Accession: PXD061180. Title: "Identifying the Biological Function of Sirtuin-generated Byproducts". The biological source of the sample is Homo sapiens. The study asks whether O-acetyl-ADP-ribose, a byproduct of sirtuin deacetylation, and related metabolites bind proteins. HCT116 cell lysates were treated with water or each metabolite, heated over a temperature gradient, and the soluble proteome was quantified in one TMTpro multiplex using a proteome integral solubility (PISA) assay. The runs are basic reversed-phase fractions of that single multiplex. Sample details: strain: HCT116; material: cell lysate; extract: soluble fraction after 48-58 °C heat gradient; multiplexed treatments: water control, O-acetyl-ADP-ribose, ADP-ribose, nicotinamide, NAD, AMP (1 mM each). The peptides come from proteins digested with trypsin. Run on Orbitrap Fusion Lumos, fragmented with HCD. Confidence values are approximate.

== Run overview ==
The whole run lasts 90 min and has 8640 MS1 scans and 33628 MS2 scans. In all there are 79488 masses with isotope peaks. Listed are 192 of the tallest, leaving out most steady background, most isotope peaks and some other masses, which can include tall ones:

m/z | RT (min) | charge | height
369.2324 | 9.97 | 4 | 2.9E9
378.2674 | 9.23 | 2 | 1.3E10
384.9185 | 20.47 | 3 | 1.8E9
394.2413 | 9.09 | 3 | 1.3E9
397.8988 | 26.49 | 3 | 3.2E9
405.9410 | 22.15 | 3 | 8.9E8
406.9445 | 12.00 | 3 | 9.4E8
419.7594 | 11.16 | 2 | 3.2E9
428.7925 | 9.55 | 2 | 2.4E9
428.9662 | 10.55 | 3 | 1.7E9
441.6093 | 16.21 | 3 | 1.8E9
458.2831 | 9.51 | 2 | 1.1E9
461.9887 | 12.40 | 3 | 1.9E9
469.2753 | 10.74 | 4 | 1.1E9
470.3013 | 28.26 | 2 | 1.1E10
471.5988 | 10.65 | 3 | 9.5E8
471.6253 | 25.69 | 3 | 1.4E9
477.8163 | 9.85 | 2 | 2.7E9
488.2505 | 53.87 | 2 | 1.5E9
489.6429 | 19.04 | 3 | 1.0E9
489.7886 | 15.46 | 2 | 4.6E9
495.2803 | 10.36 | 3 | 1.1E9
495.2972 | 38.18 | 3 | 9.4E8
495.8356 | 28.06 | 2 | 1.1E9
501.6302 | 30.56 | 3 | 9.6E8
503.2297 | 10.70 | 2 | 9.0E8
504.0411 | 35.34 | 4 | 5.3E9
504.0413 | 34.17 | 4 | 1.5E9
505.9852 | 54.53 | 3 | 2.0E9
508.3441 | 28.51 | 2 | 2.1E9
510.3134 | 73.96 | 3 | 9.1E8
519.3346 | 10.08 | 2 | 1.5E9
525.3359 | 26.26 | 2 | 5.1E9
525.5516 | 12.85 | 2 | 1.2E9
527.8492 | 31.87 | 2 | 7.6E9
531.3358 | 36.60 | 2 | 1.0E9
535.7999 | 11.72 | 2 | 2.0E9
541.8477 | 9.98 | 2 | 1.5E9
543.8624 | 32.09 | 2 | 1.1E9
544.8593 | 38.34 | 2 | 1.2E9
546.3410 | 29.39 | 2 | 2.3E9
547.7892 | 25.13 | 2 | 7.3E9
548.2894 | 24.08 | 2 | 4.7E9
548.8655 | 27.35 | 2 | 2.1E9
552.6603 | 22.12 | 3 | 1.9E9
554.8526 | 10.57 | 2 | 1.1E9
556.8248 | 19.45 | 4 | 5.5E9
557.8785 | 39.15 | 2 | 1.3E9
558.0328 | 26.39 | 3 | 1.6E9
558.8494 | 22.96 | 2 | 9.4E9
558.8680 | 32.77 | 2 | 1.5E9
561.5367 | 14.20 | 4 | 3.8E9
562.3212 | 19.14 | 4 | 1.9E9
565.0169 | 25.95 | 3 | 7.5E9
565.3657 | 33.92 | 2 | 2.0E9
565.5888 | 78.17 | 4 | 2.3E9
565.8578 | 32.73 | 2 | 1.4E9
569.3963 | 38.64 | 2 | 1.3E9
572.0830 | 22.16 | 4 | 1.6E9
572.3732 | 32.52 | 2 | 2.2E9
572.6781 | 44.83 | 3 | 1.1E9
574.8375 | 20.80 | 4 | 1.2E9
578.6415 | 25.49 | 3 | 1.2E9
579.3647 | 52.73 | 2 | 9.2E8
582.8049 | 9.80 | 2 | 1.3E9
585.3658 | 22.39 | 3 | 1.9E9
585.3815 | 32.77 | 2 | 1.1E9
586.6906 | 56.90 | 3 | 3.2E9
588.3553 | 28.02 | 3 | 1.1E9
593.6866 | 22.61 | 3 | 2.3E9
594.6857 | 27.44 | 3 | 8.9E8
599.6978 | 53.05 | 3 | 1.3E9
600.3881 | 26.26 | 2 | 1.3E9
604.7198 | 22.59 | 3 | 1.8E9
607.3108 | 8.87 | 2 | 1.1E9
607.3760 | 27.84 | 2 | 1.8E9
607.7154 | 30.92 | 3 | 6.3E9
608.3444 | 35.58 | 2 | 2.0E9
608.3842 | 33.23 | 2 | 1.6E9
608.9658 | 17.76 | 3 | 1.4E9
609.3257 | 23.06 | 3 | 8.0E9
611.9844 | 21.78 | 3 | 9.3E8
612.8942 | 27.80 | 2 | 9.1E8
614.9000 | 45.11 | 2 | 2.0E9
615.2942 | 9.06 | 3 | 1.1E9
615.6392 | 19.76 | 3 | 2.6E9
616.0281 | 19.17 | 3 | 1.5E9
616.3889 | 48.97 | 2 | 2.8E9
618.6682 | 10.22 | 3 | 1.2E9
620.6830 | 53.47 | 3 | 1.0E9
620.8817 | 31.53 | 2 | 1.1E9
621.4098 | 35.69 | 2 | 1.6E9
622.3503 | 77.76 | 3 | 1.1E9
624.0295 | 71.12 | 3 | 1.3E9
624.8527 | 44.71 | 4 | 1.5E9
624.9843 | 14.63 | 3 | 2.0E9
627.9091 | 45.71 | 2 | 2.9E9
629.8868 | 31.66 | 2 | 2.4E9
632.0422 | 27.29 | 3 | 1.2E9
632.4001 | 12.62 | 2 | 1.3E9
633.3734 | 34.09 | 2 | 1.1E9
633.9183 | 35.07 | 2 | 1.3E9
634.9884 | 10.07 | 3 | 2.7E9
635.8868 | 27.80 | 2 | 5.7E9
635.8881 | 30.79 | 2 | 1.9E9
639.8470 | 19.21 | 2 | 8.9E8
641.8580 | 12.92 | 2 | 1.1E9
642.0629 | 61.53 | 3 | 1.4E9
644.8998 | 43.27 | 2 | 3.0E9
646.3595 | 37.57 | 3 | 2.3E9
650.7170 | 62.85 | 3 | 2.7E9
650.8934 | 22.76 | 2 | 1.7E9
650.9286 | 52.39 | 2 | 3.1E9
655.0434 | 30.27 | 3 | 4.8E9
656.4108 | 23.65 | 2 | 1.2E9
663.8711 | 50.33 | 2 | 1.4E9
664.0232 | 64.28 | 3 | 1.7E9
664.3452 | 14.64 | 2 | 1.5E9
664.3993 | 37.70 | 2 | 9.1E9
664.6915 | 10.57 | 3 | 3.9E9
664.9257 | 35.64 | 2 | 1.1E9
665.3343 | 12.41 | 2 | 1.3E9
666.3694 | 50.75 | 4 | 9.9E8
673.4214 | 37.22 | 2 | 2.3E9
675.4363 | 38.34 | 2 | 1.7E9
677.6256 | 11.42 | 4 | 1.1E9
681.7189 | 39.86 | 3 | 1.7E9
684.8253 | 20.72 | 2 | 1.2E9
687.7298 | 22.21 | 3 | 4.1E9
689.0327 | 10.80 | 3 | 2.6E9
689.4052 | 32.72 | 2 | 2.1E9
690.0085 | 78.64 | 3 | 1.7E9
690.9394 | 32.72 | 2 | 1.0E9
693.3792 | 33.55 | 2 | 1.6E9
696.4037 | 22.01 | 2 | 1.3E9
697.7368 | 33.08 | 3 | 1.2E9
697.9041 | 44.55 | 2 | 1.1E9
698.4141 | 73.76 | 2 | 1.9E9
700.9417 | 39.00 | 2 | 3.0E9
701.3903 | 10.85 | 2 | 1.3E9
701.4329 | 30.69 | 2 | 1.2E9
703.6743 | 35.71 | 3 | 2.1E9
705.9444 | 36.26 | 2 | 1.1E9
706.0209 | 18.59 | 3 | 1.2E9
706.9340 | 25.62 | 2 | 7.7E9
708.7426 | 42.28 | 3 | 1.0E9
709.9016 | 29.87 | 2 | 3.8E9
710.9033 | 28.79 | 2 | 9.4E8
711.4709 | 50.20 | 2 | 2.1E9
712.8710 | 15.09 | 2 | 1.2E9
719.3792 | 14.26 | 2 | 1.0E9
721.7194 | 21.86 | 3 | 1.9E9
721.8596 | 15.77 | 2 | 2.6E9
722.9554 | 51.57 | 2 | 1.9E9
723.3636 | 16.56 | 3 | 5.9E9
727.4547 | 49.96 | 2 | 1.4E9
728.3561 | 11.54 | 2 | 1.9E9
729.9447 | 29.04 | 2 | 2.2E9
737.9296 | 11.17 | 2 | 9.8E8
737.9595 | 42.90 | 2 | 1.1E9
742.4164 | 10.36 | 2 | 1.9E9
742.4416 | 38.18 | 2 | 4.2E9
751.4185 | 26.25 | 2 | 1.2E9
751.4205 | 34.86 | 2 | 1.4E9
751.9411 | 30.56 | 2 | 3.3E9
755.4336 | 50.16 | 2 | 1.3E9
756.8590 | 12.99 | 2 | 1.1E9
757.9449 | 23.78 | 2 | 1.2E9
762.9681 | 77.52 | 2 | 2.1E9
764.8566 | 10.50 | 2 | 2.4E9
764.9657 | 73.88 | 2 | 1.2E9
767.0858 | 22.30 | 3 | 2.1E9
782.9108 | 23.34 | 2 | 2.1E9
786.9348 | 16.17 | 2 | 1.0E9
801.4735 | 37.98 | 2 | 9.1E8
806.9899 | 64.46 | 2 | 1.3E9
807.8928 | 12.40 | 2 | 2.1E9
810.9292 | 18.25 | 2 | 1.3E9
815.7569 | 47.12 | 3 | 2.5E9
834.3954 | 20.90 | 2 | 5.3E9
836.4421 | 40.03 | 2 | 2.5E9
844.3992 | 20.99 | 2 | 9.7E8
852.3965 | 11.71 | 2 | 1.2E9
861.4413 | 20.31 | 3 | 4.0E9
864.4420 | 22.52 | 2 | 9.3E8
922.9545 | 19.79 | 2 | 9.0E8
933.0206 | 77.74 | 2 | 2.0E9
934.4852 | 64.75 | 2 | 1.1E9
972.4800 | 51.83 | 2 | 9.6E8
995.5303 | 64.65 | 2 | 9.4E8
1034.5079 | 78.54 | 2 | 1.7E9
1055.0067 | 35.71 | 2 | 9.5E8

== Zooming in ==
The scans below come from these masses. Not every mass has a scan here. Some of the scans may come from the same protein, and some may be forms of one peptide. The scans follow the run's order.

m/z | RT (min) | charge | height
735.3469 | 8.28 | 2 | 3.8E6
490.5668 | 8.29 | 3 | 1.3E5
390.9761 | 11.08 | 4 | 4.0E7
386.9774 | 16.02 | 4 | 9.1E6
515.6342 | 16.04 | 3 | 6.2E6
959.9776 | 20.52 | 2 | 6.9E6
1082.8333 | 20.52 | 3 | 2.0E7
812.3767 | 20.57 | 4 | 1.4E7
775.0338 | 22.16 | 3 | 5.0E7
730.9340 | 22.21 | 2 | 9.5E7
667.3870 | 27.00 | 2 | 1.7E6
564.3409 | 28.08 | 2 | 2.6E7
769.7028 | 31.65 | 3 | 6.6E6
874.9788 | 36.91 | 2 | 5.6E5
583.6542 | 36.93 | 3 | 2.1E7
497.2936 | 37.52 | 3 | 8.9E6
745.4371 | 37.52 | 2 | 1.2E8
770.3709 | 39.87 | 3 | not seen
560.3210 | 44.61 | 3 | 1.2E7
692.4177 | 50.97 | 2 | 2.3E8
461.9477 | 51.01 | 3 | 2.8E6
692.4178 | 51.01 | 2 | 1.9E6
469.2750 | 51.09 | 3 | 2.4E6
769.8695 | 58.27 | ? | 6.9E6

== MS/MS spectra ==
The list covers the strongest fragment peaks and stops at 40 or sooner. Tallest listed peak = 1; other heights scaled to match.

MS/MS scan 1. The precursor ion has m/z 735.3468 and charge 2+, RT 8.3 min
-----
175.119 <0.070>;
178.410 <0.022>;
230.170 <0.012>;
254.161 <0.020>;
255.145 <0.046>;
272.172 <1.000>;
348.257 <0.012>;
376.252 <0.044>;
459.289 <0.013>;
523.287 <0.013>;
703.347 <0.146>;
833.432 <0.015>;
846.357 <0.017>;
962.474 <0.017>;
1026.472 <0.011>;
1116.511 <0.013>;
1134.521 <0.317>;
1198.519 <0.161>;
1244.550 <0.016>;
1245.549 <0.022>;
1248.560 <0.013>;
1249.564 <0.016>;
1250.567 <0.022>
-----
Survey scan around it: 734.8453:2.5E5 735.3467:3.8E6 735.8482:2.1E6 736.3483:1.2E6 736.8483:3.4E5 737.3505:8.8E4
Fragment matches:
* 175.119 = y1
* 272.172 = y2
* 846.357 = y8
* 376.252 = b1
* 523.287 = b2
* 1026.472 = b7
* 1198.519 = b9
* 254.161 = y2-H2O
* 255.145 = y2-NH3
* 459.289 = b2-CH4SO
* 833.432 = b6-CH4SO
* 962.474 = b7-CH4SO
* 1134.521 = b9-CH4SO
* 348.257 = a1
* 703.347 = prec-CH4SO²⁺
Plausible peptides:
* (+304.21)-AM(+15.99)TGSEEGDPR (confidence 0.99)
Protein: GTPase-activating protein and VPS9 domain-containing protein 1 (GAPVD1, Q14C86)

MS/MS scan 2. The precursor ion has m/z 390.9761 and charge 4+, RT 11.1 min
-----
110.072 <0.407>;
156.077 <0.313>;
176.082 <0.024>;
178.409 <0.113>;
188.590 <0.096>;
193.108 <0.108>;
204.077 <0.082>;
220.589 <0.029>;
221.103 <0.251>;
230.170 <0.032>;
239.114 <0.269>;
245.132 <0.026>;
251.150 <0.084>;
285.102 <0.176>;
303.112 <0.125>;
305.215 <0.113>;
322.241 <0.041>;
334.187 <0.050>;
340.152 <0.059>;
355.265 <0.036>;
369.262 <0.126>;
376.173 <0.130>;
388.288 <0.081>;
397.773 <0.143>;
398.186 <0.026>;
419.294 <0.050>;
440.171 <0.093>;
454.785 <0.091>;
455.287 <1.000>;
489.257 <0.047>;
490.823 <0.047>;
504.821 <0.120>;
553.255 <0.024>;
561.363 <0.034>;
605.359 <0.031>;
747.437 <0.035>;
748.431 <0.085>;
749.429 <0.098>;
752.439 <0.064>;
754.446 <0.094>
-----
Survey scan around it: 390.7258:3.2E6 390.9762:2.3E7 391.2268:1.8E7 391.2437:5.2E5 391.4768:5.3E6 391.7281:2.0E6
Fragment matches:
* 156.077 = y1
* 303.112 = y2
* 440.171 = y3
* 220.589 = y3²⁺
* 553.255 = y4
* 369.262 = b1²⁺
* 397.773 = b2²⁺
* 455.287 = b3²⁺
* 504.821 = b4²⁺
* 561.363 = b5²⁺
* 239.114 = y2-CH4SO
* 285.102 = y2-H2O
* 376.173 = y3-CH4SO
* 188.590 = y3-CH4SO²⁺
* 489.257 = y4-CH4SO
* 251.150 = LH internal
* 398.186 = LHM(+15.99) internal
* 110.072 = imm(H)
* 305.215 = intact tag
Plausible peptides:
* (+304.21)-K(+304.21)GDVLHM(+15.99)H (confidence 0.99)
Protein: Peptidyl-prolyl cis-trans isomerase FKBP2 (FKBP2, P26885)

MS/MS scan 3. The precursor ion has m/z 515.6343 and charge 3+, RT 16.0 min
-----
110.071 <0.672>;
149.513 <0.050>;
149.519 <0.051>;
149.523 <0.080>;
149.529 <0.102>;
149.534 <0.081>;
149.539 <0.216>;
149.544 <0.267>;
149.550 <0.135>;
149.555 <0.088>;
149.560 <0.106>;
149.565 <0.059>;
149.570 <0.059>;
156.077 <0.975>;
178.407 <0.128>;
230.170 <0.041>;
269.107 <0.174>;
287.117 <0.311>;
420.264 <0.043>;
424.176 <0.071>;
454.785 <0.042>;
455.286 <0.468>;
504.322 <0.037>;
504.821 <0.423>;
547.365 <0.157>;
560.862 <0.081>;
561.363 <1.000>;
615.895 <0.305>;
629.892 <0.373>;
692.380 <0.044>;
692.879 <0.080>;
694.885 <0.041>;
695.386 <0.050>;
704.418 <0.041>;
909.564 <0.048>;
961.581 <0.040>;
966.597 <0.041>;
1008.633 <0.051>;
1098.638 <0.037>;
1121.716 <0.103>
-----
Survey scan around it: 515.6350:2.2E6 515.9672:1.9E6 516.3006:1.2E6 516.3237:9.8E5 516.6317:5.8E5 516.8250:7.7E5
Against scan 2, this peptide measures about 15.99 Da lighter. The peaks in common include that scan's b3²⁺, b4²⁺, b5²⁺ and y1. Shifted by that mass: scan 2's y2 to 287.117, y3 to 424.176.
Fragment matches:
* 156.077 = y1
* 287.117 = y2
* 424.176 = y3
* 909.564 = b3
* 455.286 = b3²⁺
* 1008.633 = b4
* 504.821 = b4²⁺
* 1121.716 = b5
* 561.363 = b5²⁺
* 629.892 = b6²⁺
* 269.107 = y2-H2O
* 110.071 = imm(H)
Plausible peptides:
* (+304.21)-K(+304.21)GDVLHMH (confidence 0.98)
Protein: Peptidyl-prolyl cis-trans isomerase FKBP2 (FKBP2, P26885)

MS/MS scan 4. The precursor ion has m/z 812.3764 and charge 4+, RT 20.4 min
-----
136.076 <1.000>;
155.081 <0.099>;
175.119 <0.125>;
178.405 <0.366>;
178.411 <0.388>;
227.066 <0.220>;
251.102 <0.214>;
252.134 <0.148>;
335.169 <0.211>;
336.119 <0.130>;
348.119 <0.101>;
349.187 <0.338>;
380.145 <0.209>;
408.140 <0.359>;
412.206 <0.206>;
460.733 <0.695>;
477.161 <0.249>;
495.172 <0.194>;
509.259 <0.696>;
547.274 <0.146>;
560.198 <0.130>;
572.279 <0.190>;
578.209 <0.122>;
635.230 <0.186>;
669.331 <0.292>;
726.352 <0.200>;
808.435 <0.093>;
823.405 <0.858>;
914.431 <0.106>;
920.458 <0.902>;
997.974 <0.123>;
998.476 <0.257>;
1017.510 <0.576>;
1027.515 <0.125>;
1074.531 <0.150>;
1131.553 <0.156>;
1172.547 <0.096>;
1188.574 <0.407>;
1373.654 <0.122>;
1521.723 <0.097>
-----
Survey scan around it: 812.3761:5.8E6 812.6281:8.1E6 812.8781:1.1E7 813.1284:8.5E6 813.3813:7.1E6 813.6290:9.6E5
Fragment matches:
* 175.119 = y1
* 572.279 = y6
* 669.331 = y7
* 335.169 = y7²⁺
* 726.352 = y8
* 823.405 = y9
* 412.206 = y9²⁺
* 920.458 = y10
* 460.733 = y10²⁺
* 1017.510 = y11
* 509.259 = y11²⁺
* 1074.531 = y12
* 1131.553 = y13
* 1188.574 = y14
* 1373.654 = y17
* 997.974 = y26²⁺
* 408.140 = b3
* 495.172 = b4
* 227.066 = b2-H2O
* 477.161 = b4-H2O
* 578.209 = b5-H2O
* 635.230 = b6-H2O
* 380.145 = a3
* 155.081 = GP internal
* 251.102 = YS internal
* 252.134 = GPP internal
* 349.187 = GPPP internal
* 136.076 = imm(Y)
* 998.476 = y26²⁺ M+1
Plausible peptides:
* (+42.01)-SDYSTGGPPPGPPPPAGGGGGAGGAGGGPPPGPPGAGDR (confidence 0.90)
Protein: Far upstream element-binding protein 2 (KHSRP, Q92945)

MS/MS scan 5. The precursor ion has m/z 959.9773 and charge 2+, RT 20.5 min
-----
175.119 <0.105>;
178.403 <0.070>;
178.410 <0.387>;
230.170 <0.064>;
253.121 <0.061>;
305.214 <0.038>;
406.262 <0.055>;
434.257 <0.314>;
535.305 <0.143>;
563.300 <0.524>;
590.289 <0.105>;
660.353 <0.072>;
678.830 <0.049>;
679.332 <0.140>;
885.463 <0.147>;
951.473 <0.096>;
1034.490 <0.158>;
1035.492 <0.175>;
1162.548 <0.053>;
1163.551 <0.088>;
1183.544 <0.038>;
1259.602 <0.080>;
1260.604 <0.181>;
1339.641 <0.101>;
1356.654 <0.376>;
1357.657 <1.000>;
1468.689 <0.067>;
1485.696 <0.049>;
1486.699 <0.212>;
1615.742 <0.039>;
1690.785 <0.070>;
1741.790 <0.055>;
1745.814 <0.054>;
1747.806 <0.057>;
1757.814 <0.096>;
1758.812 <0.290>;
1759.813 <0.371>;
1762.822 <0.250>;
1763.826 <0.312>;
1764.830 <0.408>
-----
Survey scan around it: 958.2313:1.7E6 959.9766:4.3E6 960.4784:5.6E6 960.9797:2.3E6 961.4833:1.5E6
Fragment matches:
* 175.119 = y1
* 590.289 = y5
* 1034.490 = y9
* 1162.548 = y11
* 1259.602 = y12
* 1356.654 = y13
* 678.830 = y13²⁺
* 1485.696 = y14
* 434.257 = b1
* 563.300 = b2
* 660.353 = b3
* 885.463 = b6
* 406.262 = a1
* 535.305 = a2
* 305.214 = intact tag
* 1035.492 = y9 M+1
Plausible peptides:
* (+304.21)-EEPPGAPFAENTAER (confidence 0.99)
Protein: Histone-lysine N-methyltransferase SETD1A (SETD1A, O15047)

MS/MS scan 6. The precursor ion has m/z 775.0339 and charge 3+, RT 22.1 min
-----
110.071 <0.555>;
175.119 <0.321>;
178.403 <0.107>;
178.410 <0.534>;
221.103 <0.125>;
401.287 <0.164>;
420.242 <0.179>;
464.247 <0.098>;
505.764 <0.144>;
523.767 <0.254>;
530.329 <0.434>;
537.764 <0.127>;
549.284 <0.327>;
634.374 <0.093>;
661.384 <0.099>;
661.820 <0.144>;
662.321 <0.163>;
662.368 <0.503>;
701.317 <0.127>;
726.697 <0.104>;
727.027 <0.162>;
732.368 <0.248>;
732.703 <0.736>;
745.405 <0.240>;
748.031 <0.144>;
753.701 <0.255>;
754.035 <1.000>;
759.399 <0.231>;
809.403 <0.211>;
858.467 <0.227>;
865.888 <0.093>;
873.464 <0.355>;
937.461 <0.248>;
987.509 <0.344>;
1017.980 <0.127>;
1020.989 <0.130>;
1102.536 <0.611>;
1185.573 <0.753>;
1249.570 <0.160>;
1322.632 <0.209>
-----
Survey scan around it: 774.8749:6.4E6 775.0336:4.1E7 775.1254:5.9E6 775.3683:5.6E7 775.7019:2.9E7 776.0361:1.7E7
Fragment matches:
* 175.119 = y1
* 401.287 = y3
* 530.329 = y4
* 759.399 = y6
* 858.467 = y7
* 987.509 = y8
* 1102.536 = y9
* 1249.570 = y10
* 420.242 = b1
* 549.284 = b2
* 662.368 = b3
* 809.403 = b4
* 937.461 = b5
* 537.764 = b6²⁺
* 1185.573 = y10-CH4SO
* 1322.632 = y11-CH4SO
* 745.405 = b4-CH4SO
* 873.464 = b5-CH4SO
* 634.374 = a3
* 753.701 = prec-CH4SO³⁺
* 110.071 = imm(H)
Plausible peptides:
* (+304.21)-DELM(+15.99)QHM(+15.99)DEVNDELIR (confidence 0.99)
Protein: Epidermal growth factor receptor kinase substrate 8-like protein 2 (EPS8L2, Q9H6S3)

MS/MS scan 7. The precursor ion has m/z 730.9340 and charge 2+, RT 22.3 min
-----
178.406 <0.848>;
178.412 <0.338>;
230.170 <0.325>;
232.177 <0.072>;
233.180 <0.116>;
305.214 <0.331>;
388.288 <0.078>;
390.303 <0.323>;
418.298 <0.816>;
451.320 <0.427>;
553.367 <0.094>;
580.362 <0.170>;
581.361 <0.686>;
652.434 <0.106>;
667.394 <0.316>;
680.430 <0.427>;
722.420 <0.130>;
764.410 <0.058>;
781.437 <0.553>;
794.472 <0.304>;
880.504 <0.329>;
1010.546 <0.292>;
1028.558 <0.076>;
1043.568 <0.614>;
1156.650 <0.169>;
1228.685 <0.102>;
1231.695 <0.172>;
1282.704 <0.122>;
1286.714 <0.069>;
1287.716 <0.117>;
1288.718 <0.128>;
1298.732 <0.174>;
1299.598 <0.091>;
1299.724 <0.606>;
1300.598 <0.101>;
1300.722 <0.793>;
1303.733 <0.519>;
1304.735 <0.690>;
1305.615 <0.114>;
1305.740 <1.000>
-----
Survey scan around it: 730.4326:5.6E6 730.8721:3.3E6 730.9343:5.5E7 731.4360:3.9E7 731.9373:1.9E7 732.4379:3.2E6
Fragment matches:
* 451.320 = y1
* 580.362 = y2
* 667.394 = y3
* 781.437 = y4
* 880.504 = y5
* 1043.568 = y6
* 418.298 = b1
* 581.361 = b2
* 680.430 = b3
* 794.472 = b4
* 1010.546 = b6
* 764.410 = y4-NH3
* 390.303 = a1
* 553.367 = a2
* 652.434 = a3
* 722.420 = prec-NH3²⁺
* 305.214 = intact tag
Plausible peptides:
* (+304.21)-LYVNSEK(+304.21) (confidence 0.99)
Protein: GTPase-activating protein and VPS9 domain-containing protein 1 (GAPVD1, Q14C86)

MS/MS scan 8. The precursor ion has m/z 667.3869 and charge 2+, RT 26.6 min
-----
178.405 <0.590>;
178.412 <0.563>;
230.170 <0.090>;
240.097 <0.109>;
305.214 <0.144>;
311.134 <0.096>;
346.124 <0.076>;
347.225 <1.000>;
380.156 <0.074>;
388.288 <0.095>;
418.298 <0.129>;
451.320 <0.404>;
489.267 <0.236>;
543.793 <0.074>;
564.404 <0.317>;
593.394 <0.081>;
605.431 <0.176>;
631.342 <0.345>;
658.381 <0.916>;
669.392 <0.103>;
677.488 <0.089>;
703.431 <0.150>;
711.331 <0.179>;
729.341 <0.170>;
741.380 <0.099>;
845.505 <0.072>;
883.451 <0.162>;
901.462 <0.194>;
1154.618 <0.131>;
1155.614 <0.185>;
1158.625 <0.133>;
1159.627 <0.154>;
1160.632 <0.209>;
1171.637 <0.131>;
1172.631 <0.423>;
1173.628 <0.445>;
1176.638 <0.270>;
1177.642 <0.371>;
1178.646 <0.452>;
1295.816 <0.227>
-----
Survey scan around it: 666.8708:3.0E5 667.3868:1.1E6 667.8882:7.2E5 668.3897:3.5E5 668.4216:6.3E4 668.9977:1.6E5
Fragment matches: no ion series assigned
Plausible peptides: unassigned

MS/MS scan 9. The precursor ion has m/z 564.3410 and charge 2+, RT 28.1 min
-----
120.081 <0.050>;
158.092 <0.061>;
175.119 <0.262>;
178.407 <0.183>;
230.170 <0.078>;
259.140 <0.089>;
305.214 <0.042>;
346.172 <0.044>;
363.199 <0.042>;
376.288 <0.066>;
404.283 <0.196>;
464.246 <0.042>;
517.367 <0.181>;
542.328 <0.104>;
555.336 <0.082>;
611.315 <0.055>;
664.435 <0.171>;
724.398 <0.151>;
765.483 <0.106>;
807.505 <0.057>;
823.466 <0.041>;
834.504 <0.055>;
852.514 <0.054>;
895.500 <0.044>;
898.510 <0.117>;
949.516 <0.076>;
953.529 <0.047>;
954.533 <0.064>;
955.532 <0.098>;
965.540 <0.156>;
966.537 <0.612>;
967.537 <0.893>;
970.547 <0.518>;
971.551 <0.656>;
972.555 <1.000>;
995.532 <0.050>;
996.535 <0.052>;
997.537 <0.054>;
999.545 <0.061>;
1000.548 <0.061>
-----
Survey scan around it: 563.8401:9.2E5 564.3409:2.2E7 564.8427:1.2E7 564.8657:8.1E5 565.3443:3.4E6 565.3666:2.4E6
Fragment matches:
* 175.119 = y1
* 363.199 = y3
* 464.246 = y4
* 611.315 = y5
* 724.398 = y6
* 404.283 = b1
* 517.367 = b2
* 664.435 = b3
* 765.483 = b4
* 852.514 = b5
* 158.092 = y1-NH3
* 259.140 = y2-NH3
* 346.172 = y3-NH3
* 834.504 = b5-H2O
* 376.288 = a1
* 555.336 = prec-H2O²⁺
* 120.081 = imm(F)
* 305.214 = intact tag
Plausible peptides:
* (+304.21)-VLFTSTR (confidence 0.99)
Protein: Histone-lysine N-methyltransferase SETD1A (SETD1A, O15047)

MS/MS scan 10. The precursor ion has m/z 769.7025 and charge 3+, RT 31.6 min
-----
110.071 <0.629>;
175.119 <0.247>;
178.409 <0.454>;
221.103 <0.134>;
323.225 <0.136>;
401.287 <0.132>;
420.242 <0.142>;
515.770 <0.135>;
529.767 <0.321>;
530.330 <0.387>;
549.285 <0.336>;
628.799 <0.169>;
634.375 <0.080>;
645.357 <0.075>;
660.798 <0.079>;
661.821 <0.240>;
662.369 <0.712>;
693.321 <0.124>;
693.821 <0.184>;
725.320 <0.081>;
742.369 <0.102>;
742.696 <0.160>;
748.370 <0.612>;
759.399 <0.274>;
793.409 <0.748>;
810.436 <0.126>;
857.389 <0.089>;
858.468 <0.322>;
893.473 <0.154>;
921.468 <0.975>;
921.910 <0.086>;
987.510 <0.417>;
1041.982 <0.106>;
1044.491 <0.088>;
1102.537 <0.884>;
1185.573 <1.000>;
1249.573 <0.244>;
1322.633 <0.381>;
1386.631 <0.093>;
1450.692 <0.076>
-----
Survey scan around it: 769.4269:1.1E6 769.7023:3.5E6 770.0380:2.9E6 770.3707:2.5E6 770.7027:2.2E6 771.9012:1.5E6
Relative to scan 6, the neutral mass is about 15.99 Da lighter. Shared peaks include that scan's y1, y3, y4, y6, y7, y8, y9 and y10. Moved by the same mass, divided by the ion's charge: scan 6's b4 to 793.409, b5 to 921.468, b6²⁺ to 529.767.
Fragment matches:
* 175.119 = y1
* 401.287 = y3
* 530.330 = y4
* 645.357 = y5
* 759.399 = y6
* 858.468 = y7
* 987.510 = y8
* 1102.537 = y9
* 1249.573 = y10
* 1386.631 = y11
* 693.821 = y11²⁺
* 420.242 = b1
* 549.285 = b2
* 662.369 = b3
* 793.409 = b4
* 921.468 = b5
* 529.767 = b6²⁺
* 660.798 = b8²⁺
* 725.320 = b9²⁺
* 742.369 = y6-NH3
* 1185.573 = y10-CH4SO
* 1322.633 = y11-CH4SO
* 661.821 = y11-CH4SO²⁺
* 1450.692 = y12-CH4SO
* 634.375 = a3
* 893.473 = a5
* 748.370 = prec-CH4SO³⁺
* 110.071 = imm(H)
Plausible peptides:
* (+304.21)-DELMQHM(+15.99)DEVNDELIR (confidence 0.99)
Protein: Epidermal growth factor receptor kinase substrate 8-like protein 2 (EPS8L2, Q9H6S3)

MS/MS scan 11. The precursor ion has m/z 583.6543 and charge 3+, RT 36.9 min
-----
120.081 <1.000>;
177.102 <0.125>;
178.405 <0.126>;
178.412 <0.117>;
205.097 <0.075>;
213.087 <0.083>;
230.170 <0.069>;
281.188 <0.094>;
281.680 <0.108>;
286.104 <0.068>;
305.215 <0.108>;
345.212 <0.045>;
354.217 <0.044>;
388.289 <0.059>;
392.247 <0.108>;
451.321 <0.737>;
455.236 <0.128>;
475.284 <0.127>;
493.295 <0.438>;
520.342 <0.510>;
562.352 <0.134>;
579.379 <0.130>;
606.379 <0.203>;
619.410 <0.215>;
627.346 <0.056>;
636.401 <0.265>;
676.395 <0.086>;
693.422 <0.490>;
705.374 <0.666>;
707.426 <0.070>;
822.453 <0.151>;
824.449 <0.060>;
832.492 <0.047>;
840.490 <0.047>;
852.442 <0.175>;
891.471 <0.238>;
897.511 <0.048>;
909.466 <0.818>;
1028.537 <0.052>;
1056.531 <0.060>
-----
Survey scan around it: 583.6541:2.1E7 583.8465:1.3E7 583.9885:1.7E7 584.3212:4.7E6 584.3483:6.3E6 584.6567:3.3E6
Fragment matches:
* 451.321 = y1
* 579.379 = y2
* 636.401 = y3
* 693.422 = y4
* 840.490 = y5
* 897.511 = y6
* 392.247 = b1
* 493.295 = b2
* 705.374 = b4
* 852.442 = b5
* 909.466 = b6
* 1056.531 = b7
* 281.680 = y2-NH3²⁺
* 676.395 = y4-NH3
* 475.284 = b2-H2O
* 562.352 = a3
* 824.449 = a5
* 1028.537 = a7
* 177.102 = FG-CO internal
* 205.097 = FG internal
* 213.087 = PD internal
* 120.081 = imm(F)
* 305.215 = intact tag
Plausible peptides:
* (+304.21)-STPDFGFGGQK(+304.21) (confidence 0.99)
Protein: Far upstream element-binding protein 2 (KHSRP, Q92945)

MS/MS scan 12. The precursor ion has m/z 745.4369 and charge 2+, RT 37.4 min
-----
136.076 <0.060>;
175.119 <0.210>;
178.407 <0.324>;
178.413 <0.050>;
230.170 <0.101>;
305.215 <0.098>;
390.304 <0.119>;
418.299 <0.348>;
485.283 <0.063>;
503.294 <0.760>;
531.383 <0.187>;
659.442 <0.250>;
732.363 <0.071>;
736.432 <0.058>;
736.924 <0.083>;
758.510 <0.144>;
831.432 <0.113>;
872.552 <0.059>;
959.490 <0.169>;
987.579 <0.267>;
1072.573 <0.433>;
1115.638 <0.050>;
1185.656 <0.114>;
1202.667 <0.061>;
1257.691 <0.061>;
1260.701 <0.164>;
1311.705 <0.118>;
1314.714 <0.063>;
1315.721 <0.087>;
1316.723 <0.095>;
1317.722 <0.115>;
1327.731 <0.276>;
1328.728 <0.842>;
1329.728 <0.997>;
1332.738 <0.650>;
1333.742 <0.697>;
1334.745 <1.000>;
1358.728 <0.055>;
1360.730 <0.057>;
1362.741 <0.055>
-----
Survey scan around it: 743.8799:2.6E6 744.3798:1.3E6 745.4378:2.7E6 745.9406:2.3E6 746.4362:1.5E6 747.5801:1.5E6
Fragment matches:
* 175.119 = y1
* 503.294 = y4
* 732.363 = y6
* 831.432 = y7
* 959.490 = y8
* 1072.573 = y9
* 418.299 = b1
* 531.383 = b2
* 659.442 = b3
* 758.510 = b4
* 872.552 = b5
* 987.579 = b6
* 1115.638 = b7
* 1202.667 = b8
* 485.283 = y4-H2O
* 390.304 = a1
* 736.432 = prec-H2O²⁺
* 736.924 = prec-NH3²⁺
* 305.215 = intact tag
Plausible peptides:
* (+304.21)-LLQVNDQSLR (confidence 0.99)
Protein: Epidermal growth factor receptor kinase substrate 8-like protein 2 (EPS8L2, Q9H6S3)

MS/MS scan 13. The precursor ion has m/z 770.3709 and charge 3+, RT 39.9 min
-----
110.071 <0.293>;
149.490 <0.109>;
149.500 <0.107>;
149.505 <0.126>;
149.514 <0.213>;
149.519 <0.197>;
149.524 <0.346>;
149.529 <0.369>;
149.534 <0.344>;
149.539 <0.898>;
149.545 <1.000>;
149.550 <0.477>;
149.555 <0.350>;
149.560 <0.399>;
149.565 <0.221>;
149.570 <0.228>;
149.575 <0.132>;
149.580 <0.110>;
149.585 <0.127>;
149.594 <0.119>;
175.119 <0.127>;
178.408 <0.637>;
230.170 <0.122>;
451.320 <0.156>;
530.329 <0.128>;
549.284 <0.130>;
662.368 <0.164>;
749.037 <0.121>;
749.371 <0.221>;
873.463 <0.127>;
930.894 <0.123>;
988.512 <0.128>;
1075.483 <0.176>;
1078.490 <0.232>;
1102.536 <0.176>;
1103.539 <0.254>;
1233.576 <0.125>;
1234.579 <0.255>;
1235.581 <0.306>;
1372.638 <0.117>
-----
Fragment matches:
* 175.119 = y1
* 530.329 = y4
* 1102.536 = y9
* 1233.576 = y10
* 549.284 = b2
* 662.368 = b3
* 873.463 = b5-CH4SO
* 110.071 = imm(H)
* 1103.539 = y9 M+1
* 1234.579 = y10 M+1
* 1235.581 = y10 M+2
Plausible peptides:
* (+304.21)-DELM(+15.99)QHMDEVNDELIR with an M+2 precursor (confidence 0.80)
Protein: Epidermal growth factor receptor kinase substrate 8-like protein 2 (EPS8L2, Q9H6S3), if the peptide is right

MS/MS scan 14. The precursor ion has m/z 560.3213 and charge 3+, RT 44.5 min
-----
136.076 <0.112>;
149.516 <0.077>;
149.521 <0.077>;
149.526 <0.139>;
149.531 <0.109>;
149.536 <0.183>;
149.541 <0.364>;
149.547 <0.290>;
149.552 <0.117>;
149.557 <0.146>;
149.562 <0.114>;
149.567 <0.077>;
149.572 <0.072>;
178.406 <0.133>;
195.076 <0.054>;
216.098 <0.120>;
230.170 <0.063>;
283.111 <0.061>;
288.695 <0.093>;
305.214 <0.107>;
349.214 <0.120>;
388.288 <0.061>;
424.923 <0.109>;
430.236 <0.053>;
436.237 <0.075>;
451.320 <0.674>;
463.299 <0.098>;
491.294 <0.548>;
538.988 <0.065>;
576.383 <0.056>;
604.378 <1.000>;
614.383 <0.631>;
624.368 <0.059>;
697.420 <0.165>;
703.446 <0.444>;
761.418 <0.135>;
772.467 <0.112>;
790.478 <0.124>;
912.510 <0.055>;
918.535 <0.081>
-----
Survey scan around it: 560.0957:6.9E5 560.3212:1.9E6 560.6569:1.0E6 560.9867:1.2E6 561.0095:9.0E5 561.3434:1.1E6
Fragment matches:
* 451.320 = y1
* 614.383 = y2
* 761.418 = y3
* 491.294 = b1
* 604.378 = b2
* 703.446 = b3
* 790.478 = b4
* 918.535 = b5
* 697.420 = y3-CH4SO
* 912.510 = y5-CH4SO
* 772.467 = b4-H2O
* 463.299 = a1
* 576.383 = a2
* 538.988 = prec-CH4SO³⁺
* 216.098 = SQ internal
* 136.076 = imm(Y)
* 305.214 = intact tag
Plausible peptides:
* (+304.21)-WIVSQM(+15.99)YK(+304.21) (confidence 0.99)
Protein: GTPase-activating protein and VPS9 domain-containing protein 1 (GAPVD1, Q14C86)

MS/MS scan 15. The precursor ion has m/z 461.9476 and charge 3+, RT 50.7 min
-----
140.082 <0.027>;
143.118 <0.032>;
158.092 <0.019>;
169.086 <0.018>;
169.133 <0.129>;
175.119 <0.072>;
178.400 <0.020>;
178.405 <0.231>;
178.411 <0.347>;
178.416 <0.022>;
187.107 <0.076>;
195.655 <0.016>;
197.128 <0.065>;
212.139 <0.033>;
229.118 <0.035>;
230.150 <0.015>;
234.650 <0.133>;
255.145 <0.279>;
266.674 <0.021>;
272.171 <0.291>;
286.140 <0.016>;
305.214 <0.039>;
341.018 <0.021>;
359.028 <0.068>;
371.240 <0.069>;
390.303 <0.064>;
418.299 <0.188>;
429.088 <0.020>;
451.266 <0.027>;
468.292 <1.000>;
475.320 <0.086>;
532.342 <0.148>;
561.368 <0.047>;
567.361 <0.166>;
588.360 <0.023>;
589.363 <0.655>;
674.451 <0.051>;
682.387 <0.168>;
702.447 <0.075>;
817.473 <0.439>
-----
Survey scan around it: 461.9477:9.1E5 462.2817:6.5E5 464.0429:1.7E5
Fragment matches:
* 175.119 = y1
* 272.171 = y2
* 371.240 = y3
* 468.292 = y4
* 234.650 = y4²⁺
* 567.361 = y5
* 682.387 = y6
* 418.299 = b1
* 475.320 = b2
* 532.342 = b3
* 589.363 = b4
* 702.447 = b5
* 817.473 = b6
* 158.092 = y1-NH3
* 255.145 = y2-NH3
* 451.266 = y4-NH3
* 390.303 = a1
* 561.368 = a4
* 674.451 = a5
* 169.133 = VP-CO internal
* 197.128 = VP internal
* 229.118 = ID internal
* 286.140 = GID internal
* 305.214 = intact tag
Plausible peptides:
* (+304.21)-IGGGIDVPVPR (confidence 0.99)
Protein: Far upstream element-binding protein 2 (KHSRP, Q92945)

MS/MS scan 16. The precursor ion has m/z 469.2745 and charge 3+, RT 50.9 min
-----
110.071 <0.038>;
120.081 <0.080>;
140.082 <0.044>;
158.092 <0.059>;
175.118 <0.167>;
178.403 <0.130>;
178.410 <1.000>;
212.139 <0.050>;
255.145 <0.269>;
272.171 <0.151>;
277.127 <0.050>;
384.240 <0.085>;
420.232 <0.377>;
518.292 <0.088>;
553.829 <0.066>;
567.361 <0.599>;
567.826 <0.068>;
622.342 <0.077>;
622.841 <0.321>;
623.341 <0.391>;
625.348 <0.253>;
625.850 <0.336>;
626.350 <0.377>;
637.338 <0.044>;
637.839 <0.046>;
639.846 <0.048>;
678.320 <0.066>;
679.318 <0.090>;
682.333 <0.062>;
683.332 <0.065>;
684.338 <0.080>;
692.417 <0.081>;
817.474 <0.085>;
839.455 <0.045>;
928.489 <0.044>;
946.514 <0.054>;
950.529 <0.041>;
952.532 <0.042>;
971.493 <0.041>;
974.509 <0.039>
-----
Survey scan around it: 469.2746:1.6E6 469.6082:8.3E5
Fragment matches:
* 175.118 = y1
* 272.171 = y2
* 567.361 = y5
* 839.455 = b6
* 158.092 = y1-NH3
* 255.145 = y2-NH3
* 971.493 = y10-NH3
Plausible peptides:
* (+304.21)-IGGGIDVPVPR with a sodium ion in place of a proton (+21.982 Da) (unlocalised) (confidence 0.40)
Protein: Far upstream element-binding protein 2 (KHSRP, Q92945), if the peptide is right

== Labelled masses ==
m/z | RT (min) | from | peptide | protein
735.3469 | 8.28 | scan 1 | (+304.21)-AM(+15.99)TGSEEGDPR | GAPVD1
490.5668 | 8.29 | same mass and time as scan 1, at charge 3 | (+304.21)-AM(+15.99)TGSEEGDPR | GAPVD1
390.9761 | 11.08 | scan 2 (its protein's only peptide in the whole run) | (+304.21)-K(+304.21)GDVLHM(+15.99)H | FKBP2 (rests on one peptide)
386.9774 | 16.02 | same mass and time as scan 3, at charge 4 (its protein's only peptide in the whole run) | (+304.21)-K(+304.21)GDVLHMH | FKBP2 (rests on one peptide)
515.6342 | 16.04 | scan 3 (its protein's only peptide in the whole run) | (+304.21)-K(+304.21)GDVLHMH | FKBP2 (rests on one peptide)
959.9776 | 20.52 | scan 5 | (+304.21)-EEPPGAPFAENTAER | SETD1A
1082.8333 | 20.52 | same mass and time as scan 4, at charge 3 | (+42.01)-SDYSTGGPPPGPPPPAGGGGGAGGAGGGPPPGPPGAGDR | KHSRP
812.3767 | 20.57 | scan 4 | (+42.01)-SDYSTGGPPPGPPPPAGGGGGAGGAGGGPPPGPPGAGDR | KHSRP
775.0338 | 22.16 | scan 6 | (+304.21)-DELM(+15.99)QHM(+15.99)DEVNDELIR | EPS8L2
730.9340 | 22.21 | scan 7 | (+304.21)-LYVNSEK(+304.21) | GAPVD1
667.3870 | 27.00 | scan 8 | unassigned | -
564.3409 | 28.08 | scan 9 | (+304.21)-VLFTSTR | SETD1A
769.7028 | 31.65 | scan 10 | (+304.21)-DELMQHM(+15.99)DEVNDELIR | EPS8L2
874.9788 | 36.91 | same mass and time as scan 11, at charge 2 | (+304.21)-STPDFGFGGQK(+304.21) | KHSRP
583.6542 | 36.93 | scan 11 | (+304.21)-STPDFGFGGQK(+304.21) | KHSRP
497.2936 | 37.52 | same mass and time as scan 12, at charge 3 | (+304.21)-LLQVNDQSLR | EPS8L2
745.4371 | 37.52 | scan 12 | (+304.21)-LLQVNDQSLR | EPS8L2
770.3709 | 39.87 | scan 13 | (+304.21)-DELM(+15.99)QHMDEVNDELIR with an M+2 precursor (uncertain) | EPS8L2, if the peptide is right
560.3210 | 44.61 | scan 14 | (+304.21)-WIVSQM(+15.99)YK(+304.21) | GAPVD1
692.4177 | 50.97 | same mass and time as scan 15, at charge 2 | (+304.21)-IGGGIDVPVPR | KHSRP
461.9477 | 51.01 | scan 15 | (+304.21)-IGGGIDVPVPR | KHSRP
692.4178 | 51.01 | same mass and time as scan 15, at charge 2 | (+304.21)-IGGGIDVPVPR | KHSRP
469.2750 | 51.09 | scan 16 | (+304.21)-IGGGIDVPVPR and a sodium ion in place of a proton (+21.982 Da), position not fixed by the fragments (only a guess) | KHSRP, if the peptide is right
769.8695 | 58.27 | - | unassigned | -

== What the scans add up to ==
- Scans 1, 7 and 14: 3 peptides of GTPase-activating protein and VPS9 domain-containing protein 1 (GAPVD1, Q14C86). These scans cover residues 18-24, 282-289 and 352-362 of its 1478 residues.
- Scans 4, 11 and 15: 3 peptides of Far upstream element-binding protein 2 (KHSRP, Q92945). These scans cover residues 2-40, 99-109 and 321-331 of its 711 residues. Scan 16 may belong here too.
- Scans 5 and 9: 2 peptides of Histone-lysine N-methyltransferase SETD1A (SETD1A, O15047). These scans cover residues 140-146 and 390-404 of its 1707 residues.
- Scans 6, 10 and 12: 2 peptides of Epidermal growth factor receptor kinase substrate 8-like protein 2 (EPS8L2, Q9H6S3). These scans cover residues 93-102 and 584-599 of its 715 residues. Scan 13 may belong here too.